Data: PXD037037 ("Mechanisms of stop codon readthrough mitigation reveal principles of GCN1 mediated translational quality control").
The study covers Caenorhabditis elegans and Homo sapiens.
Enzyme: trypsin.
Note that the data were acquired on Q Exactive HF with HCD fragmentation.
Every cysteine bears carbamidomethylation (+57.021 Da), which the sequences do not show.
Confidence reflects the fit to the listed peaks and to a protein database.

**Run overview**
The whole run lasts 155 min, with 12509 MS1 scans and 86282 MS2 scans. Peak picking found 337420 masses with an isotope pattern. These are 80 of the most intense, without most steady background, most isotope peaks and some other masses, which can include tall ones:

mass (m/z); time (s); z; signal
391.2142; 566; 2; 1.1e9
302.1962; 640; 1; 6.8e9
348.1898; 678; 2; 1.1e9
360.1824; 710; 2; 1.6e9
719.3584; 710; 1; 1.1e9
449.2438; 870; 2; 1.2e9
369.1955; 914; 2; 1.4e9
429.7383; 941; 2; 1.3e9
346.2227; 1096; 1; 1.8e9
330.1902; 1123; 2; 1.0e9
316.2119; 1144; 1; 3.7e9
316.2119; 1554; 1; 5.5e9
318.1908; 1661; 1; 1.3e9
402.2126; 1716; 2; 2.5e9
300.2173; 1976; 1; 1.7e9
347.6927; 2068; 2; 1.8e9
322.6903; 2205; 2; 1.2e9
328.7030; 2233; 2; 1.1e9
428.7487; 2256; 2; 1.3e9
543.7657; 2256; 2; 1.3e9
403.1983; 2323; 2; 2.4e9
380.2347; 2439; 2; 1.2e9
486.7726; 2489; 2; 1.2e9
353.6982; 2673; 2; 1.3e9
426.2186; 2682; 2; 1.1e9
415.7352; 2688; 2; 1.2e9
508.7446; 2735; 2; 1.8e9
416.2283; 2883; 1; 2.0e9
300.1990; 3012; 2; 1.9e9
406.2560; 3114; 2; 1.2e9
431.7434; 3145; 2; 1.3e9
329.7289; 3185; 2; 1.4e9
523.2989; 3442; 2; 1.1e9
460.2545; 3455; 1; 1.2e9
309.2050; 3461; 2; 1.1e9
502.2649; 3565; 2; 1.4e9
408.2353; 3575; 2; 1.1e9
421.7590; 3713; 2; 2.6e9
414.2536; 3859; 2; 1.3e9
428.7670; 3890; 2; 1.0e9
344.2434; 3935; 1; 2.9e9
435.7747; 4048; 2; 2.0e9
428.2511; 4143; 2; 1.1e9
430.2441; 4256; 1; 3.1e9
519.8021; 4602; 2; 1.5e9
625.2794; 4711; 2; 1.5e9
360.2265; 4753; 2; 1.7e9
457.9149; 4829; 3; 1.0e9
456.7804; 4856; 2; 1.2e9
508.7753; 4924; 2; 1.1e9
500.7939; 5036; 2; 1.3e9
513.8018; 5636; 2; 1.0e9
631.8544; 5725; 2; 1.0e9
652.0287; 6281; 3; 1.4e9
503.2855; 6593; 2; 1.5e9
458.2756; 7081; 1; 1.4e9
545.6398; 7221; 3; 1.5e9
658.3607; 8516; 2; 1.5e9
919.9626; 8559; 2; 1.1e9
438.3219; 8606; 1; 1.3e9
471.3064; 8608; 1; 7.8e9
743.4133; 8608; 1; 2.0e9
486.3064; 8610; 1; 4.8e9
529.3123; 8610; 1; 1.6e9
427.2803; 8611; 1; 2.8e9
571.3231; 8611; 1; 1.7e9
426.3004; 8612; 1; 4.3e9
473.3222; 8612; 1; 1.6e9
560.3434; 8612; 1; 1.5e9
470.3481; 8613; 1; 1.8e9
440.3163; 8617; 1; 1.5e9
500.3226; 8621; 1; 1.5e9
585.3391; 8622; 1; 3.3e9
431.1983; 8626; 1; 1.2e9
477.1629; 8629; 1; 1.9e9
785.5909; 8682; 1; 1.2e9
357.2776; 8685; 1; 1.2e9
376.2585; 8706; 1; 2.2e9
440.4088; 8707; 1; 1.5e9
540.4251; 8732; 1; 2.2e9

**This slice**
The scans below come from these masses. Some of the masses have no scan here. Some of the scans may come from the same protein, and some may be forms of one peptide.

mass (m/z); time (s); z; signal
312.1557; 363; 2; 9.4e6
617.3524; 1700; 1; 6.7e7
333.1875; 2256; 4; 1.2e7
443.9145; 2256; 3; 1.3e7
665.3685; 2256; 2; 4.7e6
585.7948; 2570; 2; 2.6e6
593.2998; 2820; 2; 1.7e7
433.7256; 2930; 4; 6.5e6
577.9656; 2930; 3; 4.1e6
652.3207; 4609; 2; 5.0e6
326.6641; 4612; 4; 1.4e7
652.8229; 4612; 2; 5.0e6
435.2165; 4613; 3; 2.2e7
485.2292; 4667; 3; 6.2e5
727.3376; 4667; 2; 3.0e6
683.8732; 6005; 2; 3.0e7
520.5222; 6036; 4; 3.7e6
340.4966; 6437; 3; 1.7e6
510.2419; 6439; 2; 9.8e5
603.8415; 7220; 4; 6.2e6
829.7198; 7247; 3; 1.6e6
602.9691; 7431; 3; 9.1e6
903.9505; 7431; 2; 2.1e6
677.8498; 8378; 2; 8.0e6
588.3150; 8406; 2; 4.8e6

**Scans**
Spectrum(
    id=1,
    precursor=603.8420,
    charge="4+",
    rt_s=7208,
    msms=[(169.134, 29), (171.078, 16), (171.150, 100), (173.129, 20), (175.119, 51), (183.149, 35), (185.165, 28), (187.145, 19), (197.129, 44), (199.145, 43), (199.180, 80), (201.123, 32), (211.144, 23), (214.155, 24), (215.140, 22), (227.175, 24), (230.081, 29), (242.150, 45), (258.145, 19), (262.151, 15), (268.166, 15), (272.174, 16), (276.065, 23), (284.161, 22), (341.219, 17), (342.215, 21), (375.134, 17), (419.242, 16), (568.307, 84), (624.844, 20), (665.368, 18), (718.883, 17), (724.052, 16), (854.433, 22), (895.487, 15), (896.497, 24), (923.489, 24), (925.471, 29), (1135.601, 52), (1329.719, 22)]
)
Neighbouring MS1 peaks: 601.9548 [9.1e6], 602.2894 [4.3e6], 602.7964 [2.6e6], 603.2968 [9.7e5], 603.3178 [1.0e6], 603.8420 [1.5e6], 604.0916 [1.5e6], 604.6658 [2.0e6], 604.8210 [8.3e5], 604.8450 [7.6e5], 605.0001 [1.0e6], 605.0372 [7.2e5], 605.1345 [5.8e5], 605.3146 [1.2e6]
What each peak is:
y11	1329.719
y11^2	665.368
y15^2	923.489
b2	227.175
y2-NH3	258.145
a2	199.180
Peptide call: LLQLVCDIKPELHHNLTLQK
Match confidence: toss-up, 60%
Lower-ranked matches: none close

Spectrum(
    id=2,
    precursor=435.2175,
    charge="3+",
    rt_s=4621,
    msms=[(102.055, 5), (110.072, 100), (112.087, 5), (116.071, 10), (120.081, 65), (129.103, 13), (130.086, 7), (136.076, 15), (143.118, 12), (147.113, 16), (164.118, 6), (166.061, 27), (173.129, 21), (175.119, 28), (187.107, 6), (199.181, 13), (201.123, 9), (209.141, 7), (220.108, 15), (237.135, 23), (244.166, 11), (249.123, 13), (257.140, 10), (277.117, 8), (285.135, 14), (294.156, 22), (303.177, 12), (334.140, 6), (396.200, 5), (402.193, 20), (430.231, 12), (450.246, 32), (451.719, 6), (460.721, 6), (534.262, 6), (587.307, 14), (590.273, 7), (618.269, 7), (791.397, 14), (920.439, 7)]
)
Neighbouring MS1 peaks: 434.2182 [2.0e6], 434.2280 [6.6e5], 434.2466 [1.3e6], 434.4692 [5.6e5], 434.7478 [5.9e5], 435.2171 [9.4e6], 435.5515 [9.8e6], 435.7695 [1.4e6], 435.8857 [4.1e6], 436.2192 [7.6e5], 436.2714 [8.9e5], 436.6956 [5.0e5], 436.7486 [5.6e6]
What each peak is:
y1	175.119
y2	303.177
y3	450.246
y4	587.307
y4^2	294.156
y6	791.397
y6^2	396.200
y7	920.439
y7^2	460.721
y8^2	534.262
y9^3	402.193
b2	237.135
y7-H2O^2	451.719
a2	209.141
int FE-CO	249.123
int HF-CO	257.140
int FE	277.117
int HF	285.135
int FEG	334.140
immonium E	102.055
immonium H	110.072
immonium R-NH3	112.087
immonium F	120.081
Peptide call: VHFEGFHFQR
Match confidence: near certain, 99%
Lower-ranked matches: none close

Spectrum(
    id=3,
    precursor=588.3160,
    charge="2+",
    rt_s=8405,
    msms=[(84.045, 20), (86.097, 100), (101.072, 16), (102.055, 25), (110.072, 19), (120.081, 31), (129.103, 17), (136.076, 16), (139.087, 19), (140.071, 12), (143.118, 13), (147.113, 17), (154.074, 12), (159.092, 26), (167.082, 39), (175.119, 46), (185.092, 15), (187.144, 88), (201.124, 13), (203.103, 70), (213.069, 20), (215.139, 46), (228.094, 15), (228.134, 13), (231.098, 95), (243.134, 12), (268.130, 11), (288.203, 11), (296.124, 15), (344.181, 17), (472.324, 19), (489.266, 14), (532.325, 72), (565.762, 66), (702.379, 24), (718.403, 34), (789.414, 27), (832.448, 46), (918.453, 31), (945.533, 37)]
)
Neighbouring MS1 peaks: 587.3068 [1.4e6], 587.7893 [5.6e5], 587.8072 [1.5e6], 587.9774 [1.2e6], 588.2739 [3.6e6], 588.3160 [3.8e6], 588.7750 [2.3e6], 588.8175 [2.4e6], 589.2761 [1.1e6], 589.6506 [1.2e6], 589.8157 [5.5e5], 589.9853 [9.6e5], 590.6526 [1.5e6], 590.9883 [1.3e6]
What each peak is:
y1	175.119
y4	532.325
y5	718.403
y6	832.448
y7	945.533
b2	231.098
b3	344.181
a2	203.103
int EI-CO	215.139
int IN	228.134
int EI	243.134
immonium E-H2O	84.045
immonium L/I	86.097
immonium E	102.055
immonium F	120.081
immonium W	159.092
Peptide call: TEINWPIFR
Match confidence: near certain, 99%
Lower-ranked matches: none close

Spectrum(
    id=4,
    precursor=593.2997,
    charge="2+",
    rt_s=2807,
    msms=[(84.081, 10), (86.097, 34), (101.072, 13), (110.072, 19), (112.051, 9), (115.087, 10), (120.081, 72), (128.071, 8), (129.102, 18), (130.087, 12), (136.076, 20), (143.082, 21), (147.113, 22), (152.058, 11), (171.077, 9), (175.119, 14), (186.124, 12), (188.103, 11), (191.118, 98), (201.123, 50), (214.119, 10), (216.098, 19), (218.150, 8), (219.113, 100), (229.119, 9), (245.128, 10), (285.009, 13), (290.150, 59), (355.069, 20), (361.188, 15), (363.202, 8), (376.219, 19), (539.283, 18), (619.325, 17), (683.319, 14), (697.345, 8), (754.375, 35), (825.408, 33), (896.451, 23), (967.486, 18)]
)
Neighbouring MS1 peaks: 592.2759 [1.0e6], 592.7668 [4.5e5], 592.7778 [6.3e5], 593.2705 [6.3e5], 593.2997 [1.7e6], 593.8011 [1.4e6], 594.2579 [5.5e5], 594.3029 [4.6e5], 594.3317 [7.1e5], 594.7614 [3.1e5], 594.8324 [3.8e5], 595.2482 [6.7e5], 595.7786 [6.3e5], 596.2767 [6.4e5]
What each peak is:
y1	147.113
y2	218.150
y4	376.219
y5	539.283
y7	697.345
y8	754.375
y9	825.408
y10	896.451
y11	967.486
b2	219.113
b3	290.150
b4	361.188
y1-H2O	129.102
y1-NH3	130.087
y2-NH3	201.123
a2	191.118
int AA-CO	115.087
int AA	143.082
int AAA	214.119
int AGS	216.098
immonium K-NH3	84.081
immonium F	120.081
immonium Y	136.076
Peptide call: AFAAAGSAYGTAK
Match confidence: near certain, 99%
Lower-ranked matches: none close

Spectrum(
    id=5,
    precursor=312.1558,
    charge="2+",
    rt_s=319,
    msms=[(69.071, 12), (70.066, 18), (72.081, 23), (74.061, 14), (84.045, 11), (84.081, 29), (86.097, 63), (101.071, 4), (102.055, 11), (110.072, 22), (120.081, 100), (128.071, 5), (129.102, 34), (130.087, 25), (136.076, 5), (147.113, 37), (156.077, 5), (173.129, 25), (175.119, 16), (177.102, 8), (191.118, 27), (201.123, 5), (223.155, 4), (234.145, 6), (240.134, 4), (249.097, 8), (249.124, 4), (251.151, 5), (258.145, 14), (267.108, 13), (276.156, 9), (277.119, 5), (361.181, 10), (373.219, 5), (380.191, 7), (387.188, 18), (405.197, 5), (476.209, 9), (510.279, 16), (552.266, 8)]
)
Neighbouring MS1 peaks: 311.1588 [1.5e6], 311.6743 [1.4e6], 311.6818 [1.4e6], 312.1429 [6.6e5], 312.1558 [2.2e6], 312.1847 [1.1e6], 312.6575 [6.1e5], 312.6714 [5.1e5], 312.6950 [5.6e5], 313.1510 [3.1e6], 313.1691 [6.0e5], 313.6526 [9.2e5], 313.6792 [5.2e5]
What each peak is: nothing assigned
Peptide call: not identified

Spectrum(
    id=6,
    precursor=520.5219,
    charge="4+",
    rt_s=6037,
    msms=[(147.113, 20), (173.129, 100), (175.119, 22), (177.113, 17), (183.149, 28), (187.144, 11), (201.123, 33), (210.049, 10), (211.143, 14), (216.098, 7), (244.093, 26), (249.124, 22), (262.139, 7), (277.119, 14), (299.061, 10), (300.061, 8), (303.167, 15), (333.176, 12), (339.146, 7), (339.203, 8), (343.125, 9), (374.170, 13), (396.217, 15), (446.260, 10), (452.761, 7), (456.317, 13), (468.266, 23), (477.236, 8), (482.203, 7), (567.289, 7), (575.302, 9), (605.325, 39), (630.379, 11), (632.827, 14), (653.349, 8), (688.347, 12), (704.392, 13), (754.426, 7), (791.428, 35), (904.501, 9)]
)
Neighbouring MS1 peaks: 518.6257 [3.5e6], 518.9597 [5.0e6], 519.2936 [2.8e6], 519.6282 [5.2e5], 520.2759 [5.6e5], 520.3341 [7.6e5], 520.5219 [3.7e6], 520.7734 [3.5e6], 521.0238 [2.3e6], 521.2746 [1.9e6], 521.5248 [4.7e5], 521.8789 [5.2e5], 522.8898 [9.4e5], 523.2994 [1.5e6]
What each peak is:
y1	175.119
y4	468.266
y5	605.325
y5^2	303.167
y6	704.392
y7	791.428
y7^2	396.217
y8	904.501
y8^2	452.761
y11^2	575.302
y12^2	632.827
b2	201.123
b4	477.236
y13-NH3^2	688.347
a2	173.129
int PL-CO	183.149
int PL	211.143
int QD-CO	216.098
int QD	244.093
int FE-CO	249.124
int FE	277.119
int PLQ	339.203
int FEP	374.170
Peptide call: SIFEPLQDGSTISVHGHVR
Match confidence: near certain, 99%
Lower-ranked matches: none close

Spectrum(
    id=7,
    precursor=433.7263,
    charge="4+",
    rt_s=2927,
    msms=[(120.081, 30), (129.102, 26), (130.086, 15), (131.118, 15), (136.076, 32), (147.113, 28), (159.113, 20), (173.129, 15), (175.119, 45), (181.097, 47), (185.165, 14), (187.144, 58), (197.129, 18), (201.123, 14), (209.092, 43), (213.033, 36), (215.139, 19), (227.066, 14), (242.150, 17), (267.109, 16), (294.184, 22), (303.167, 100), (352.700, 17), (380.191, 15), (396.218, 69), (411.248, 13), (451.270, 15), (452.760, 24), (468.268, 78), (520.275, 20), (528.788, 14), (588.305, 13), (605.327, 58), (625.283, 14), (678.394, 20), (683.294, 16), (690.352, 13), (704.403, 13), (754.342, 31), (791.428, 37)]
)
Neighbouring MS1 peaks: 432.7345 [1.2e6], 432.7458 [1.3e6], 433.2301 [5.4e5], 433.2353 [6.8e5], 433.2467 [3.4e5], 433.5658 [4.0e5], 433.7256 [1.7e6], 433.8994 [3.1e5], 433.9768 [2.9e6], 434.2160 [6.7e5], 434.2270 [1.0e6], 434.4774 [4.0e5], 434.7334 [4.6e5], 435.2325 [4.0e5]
Relative to scan 6, the neutral mass is about 347.18 Da lighter. The peaks in common include that scan's y1, y4, y5, y5^2, y7, y7^2 and y8^2.
What each peak is:
y1	175.119
y3	411.248
y4	468.268
y5	605.327
y5^2	303.167
y6^2	352.700
y7	791.428
y7^2	396.218
y8^2	452.760
y5-NH3	588.305
b2-H2O	209.092
int IS-CO	173.129
int TI-CO	187.144
int TI-H2O	197.129
int IS	201.123
int TI	215.139
int LQ	242.150
Peptide call: EPLQDGSTISVHGHVR
Match confidence: very likely, 90%
Lower-ranked matches: none close

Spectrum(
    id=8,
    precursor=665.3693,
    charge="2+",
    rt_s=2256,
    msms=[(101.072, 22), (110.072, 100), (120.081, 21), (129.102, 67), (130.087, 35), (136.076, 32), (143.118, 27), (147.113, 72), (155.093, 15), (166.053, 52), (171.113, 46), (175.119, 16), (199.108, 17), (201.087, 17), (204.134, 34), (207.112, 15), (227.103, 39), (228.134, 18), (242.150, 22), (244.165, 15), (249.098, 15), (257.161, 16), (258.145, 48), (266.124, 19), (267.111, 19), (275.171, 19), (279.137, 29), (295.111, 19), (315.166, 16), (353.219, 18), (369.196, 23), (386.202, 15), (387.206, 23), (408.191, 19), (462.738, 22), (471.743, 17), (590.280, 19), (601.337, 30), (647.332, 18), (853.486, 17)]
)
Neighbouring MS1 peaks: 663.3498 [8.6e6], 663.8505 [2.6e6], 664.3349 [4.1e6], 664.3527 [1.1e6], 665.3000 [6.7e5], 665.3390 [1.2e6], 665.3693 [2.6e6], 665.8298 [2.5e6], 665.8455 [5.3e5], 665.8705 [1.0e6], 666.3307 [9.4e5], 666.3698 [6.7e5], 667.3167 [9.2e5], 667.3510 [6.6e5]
What each peak is:
y1	147.113
y2	275.171
y7	853.486
b2	227.103
b8^2	471.743
y1-H2O	129.102
y1-NH3	130.087
y2-H2O	257.161
y2-NH3	258.145
b8-H2O^2	462.738
a2	199.108
immonium Q	101.072
immonium H	110.072
Peptide call: PELHHNLTLQK
Match confidence: near certain, 99%
Lower-ranked matches: none close

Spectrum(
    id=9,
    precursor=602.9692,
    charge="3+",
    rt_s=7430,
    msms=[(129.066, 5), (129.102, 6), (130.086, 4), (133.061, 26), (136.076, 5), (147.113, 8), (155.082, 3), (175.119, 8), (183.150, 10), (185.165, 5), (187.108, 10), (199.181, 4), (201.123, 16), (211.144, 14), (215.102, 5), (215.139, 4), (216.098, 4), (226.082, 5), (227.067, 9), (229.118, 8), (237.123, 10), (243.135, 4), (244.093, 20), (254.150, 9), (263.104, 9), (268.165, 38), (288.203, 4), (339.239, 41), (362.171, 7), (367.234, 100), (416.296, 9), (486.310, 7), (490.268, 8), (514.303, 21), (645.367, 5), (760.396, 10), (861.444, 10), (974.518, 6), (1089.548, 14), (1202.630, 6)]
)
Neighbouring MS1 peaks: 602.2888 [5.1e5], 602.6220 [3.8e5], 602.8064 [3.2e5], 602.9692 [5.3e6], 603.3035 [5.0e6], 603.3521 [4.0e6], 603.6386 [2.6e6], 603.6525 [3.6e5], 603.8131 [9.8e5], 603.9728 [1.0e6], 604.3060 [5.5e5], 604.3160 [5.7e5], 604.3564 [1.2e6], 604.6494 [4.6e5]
What each peak is:
y1	147.113
y3	416.296
y5	645.367
y6	760.396
y7	861.444
y8	974.518
y9	1089.548
y10	1202.630
b2	244.093
y1-H2O	129.102
y1-NH3	130.086
y4-NH3	514.303
b2-H2O	226.082
b2-NH3	227.067
a2	216.098
int FDV	362.171
Peptide call: DQFDVIDLTDNDIRK
Match confidence: near certain, 99%
Lower-ranked matches: none close

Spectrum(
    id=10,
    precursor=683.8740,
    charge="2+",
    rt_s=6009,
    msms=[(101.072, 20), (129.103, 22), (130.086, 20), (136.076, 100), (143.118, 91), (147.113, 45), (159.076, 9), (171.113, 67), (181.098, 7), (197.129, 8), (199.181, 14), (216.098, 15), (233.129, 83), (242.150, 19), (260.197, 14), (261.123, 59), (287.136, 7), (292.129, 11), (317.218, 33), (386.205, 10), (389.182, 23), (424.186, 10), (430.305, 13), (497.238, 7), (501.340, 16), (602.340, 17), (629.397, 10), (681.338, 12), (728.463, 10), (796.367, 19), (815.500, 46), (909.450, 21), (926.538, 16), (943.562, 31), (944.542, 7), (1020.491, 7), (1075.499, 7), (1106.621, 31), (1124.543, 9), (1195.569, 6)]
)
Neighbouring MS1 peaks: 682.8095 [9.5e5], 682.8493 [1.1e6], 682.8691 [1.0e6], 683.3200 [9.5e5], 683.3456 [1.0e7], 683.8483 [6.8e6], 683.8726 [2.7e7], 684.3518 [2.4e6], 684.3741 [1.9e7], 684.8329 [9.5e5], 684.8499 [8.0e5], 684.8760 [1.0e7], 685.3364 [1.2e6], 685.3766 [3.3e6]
What each peak is:
y1	147.113
y2	260.197
y3	317.218
y4	430.305
y5	501.340
y6	629.397
y7	728.463
y8	815.500
y9	943.562
y10	1106.621
y11^2	602.340
b2	261.123
b3	424.186
y1-H2O	129.103
y1-NH3	130.086
y9-NH3	926.538
a2	233.129
int QS	216.098
int YQ	292.129
int SVQA	386.205
int PYQ	389.182
immonium Q	101.072
immonium Y	136.076
Peptide call: YPYQSVQAIGLK
Match confidence: near certain, 99%
Lower-ranked matches: none close
Probable co-eluting peptide: AVASQLDCNFLK (2+, m/z 683.35): b2 171.113, b3 242.150, y5 681.338, y6 796.367, y7 909.450, y9 1124.543

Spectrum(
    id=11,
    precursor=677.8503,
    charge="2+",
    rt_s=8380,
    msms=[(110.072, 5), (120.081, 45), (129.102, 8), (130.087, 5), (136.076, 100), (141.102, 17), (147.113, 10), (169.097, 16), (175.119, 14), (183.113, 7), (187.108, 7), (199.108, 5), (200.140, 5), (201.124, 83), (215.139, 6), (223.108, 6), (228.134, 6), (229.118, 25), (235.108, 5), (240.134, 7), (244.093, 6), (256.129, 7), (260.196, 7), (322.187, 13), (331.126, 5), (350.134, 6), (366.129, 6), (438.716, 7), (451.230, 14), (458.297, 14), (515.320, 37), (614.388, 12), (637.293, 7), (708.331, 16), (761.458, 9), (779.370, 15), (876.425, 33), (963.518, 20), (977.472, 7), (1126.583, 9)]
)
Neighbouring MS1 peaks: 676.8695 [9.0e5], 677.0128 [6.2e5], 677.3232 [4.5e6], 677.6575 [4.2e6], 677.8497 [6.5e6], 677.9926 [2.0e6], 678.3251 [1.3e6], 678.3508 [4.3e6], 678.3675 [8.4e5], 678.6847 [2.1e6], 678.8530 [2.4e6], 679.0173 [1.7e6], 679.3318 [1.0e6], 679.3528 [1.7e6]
What each peak is:
y1	147.113
y2	260.196
y4	458.297
y5	515.320
y6	614.388
y7	761.458
y9	963.518
y10	1126.583
b2	229.118
y1-H2O	129.102
y1-NH3	130.087
a2	201.124
int PT	199.108
int TL	215.139
int GPT	256.129
int SDF	350.134
int YSD	366.129
immonium F	120.081
immonium Y	136.076
Peptide call: DLYSDFVGPTLK
Match confidence: near certain, 99%
Lower-ranked matches: none close

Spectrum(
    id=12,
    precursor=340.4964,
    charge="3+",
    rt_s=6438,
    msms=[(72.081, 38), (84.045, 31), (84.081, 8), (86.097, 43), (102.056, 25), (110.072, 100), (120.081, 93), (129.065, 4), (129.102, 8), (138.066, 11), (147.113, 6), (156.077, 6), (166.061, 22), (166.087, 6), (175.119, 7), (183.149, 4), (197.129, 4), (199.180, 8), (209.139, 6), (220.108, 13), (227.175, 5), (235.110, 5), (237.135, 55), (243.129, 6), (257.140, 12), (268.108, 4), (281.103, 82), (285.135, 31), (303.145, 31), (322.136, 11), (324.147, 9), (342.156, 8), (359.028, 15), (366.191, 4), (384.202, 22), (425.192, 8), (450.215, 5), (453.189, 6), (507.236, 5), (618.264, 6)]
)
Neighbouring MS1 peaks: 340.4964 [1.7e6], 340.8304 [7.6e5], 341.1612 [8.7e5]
Against scan 2, this peptide measures about 284.16 Da lighter. The peaks in common include that scan's b2. Moved by the same mass: that scan's y3 to 166.087 (y1 here), y4 to 303.145 (y2 here), y6 to 507.236 (y4 here).
What each peak is:
y1	166.087
y2	303.145
y3	450.215
y4	507.236
b2	237.135
b3	384.202
y2-H2O	285.135
y5-H2O	618.264
b3-H2O	366.191
a2	209.139
int GFH	342.156
immonium V	72.081
immonium E-H2O	84.045
immonium E	102.056
immonium H	110.072
immonium F	120.081
Peptide call: VHFEGFHF
Match confidence: near certain, 99%
Lower-ranked matches: none close

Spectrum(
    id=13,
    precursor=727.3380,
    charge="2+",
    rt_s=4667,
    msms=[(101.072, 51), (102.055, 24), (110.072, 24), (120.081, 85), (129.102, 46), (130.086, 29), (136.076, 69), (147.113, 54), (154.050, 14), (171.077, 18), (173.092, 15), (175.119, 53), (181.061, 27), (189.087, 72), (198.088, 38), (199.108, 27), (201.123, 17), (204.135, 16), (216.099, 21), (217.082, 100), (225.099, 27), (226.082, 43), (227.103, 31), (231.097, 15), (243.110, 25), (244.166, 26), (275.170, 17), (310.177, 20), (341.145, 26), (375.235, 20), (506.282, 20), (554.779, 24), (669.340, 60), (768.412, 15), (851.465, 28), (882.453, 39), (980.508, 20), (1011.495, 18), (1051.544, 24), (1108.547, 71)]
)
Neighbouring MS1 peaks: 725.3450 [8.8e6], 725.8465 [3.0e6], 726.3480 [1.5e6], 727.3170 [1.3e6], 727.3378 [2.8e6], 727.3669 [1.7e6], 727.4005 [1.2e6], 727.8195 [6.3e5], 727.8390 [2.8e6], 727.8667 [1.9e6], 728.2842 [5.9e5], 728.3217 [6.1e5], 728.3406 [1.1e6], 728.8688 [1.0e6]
What each peak is:
y1	175.119
y3	375.235
y4	506.282
y5	669.340
y6	768.412
y7	882.453
y8	1011.495
y9	1108.547
y9^2	554.779
b2	217.082
a2	189.087
int EP-CO	199.108
int TV	201.123
int EP	227.103
int PEN	341.145
immonium E	102.055
immonium Y	136.076
Peptide call: SEEPENVYMTVR
Match confidence: near certain, 99%
Lower-ranked matches: none close

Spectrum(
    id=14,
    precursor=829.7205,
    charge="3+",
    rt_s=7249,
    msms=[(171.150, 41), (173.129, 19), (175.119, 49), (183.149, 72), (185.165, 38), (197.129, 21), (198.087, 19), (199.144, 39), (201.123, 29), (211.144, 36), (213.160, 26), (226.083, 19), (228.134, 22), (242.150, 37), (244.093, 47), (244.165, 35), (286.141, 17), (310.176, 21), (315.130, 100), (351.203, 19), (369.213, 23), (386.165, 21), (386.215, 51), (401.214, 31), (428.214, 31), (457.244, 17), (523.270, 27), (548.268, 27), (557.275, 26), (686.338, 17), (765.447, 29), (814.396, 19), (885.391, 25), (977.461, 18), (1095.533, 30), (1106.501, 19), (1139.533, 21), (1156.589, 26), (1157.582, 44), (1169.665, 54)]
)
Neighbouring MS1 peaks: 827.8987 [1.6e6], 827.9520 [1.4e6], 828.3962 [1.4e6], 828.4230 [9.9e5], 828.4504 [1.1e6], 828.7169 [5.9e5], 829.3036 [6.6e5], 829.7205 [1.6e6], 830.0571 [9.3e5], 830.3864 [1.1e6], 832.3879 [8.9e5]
What each peak is:
y1	175.119
y3	386.215
y4	523.270
y5	686.338
y6	814.396
y7	977.461
y8	1106.501
b2-NH3	226.083
Peptide call: QNINSSLQSDFFEYQYHPNR
Match confidence: very likely, 90%
Lower-ranked matches: none close

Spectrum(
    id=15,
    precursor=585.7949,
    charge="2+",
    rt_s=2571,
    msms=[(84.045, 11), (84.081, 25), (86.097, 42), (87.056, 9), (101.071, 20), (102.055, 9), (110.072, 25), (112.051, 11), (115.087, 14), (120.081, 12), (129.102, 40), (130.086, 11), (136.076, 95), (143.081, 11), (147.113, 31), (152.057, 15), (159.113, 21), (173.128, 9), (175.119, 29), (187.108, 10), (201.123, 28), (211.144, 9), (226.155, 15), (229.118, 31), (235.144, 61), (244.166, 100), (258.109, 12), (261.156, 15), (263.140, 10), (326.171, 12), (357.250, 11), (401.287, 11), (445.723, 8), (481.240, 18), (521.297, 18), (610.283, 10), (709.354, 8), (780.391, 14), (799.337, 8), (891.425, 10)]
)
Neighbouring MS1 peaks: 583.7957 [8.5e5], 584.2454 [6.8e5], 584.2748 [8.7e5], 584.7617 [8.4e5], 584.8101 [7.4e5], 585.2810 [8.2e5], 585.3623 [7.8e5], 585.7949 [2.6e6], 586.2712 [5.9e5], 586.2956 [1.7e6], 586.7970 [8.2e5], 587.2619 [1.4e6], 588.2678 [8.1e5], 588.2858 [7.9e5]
What each peak is:
y1	147.113
y2	261.156
y4	481.240
y5	610.283
y6	709.354
y7	780.391
b2	263.140
y1-H2O	129.102
y1-NH3	130.086
y8-NH3	891.425
y8-H2O^2	445.723
a2	235.144
immonium E-H2O	84.045
immonium K-NH3	84.081
immonium N	87.056
immonium Q	101.071
immonium E	102.055
immonium Y	136.076
Peptide call: YVQAVEGYNK
Match confidence: near certain, 99%
Lower-ranked matches: none close

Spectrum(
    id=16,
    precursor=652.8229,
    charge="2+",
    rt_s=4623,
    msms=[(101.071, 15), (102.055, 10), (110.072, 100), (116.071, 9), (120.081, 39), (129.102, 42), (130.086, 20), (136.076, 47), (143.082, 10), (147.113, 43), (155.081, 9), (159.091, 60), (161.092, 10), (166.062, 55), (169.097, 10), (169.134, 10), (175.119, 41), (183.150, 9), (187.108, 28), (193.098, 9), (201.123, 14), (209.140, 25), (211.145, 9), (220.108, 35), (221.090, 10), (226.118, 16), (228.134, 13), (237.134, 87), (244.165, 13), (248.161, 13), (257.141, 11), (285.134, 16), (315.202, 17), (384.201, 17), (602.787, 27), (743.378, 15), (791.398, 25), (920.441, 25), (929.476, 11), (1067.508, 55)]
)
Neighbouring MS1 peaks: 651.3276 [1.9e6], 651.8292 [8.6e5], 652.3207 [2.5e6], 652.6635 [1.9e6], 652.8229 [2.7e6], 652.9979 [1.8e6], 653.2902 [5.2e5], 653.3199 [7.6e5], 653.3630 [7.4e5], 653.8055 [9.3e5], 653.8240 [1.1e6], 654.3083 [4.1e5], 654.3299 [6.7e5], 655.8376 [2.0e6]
What each peak is:
y1	175.119
y6	791.398
y7	920.441
y8	1067.508
y9^2	602.787
b2	237.134
b3	384.201
a2	209.140
int HF-CO	257.141
int HF	285.134
immonium Q	101.071
immonium E	102.055
immonium H	110.072
immonium F	120.081
Peptide call: VHFEGFHFQR isolated at M+1
Match confidence: near certain, 99%
Lower-ranked matches: none close

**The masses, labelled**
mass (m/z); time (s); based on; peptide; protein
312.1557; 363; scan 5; unlabelled; -
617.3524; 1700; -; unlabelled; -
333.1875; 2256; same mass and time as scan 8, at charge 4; PELHHNLTLQK; vha-10
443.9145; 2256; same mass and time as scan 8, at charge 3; PELHHNLTLQK; vha-10
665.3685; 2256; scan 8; PELHHNLTLQK; vha-10
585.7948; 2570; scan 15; YVQAVEGYNK; cyp-29a2
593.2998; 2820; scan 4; AFAAAGSAYGTAK; vha-1
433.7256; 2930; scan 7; EPLQDGSTISVHGHVR; lec-10
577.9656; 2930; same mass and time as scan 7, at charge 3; EPLQDGSTISVHGHVR; lec-10
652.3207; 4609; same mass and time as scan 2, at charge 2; VHFEGFHFQR; lec-10
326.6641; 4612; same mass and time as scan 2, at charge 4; VHFEGFHFQR; lec-10
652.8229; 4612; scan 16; VHFEGFHFQR isolated at M+1; lec-10
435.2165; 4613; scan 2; VHFEGFHFQR; lec-10
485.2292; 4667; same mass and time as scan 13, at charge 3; SEEPENVYMTVR; ANK_REP_REGION domain-containing protein (Q95QI6)
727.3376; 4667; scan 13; SEEPENVYMTVR; ANK_REP_REGION domain-containing protein (Q95QI6)
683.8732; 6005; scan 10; YPYQSVQAIGLK; lec-10
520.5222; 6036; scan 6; SIFEPLQDGSTISVHGHVR; lec-10
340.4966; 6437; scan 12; VHFEGFHF; lec-10
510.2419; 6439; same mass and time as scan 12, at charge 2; VHFEGFHF; lec-10
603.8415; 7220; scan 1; LLQLVCDIKPELHHNLTLQK (uncertain); vha-10, if the peptide is right
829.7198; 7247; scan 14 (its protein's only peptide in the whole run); QNINSSLQSDFFEYQYHPNR; clc-2 (rests on one peptide)
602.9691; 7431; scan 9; DQFDVIDLTDNDIRK; mog-2
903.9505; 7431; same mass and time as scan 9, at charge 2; DQFDVIDLTDNDIRK; mog-2
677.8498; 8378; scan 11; DLYSDFVGPTLK; crn-6
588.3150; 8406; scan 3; TEINWPIFR; bud-31

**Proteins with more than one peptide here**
- Scans 2, 6, 7, 10, 12 and 16: 5 peptides of Galectin (lec-10, G5EBV4). These scans cover residues 14-32, 116-127 and 135-144 of its 192 residues.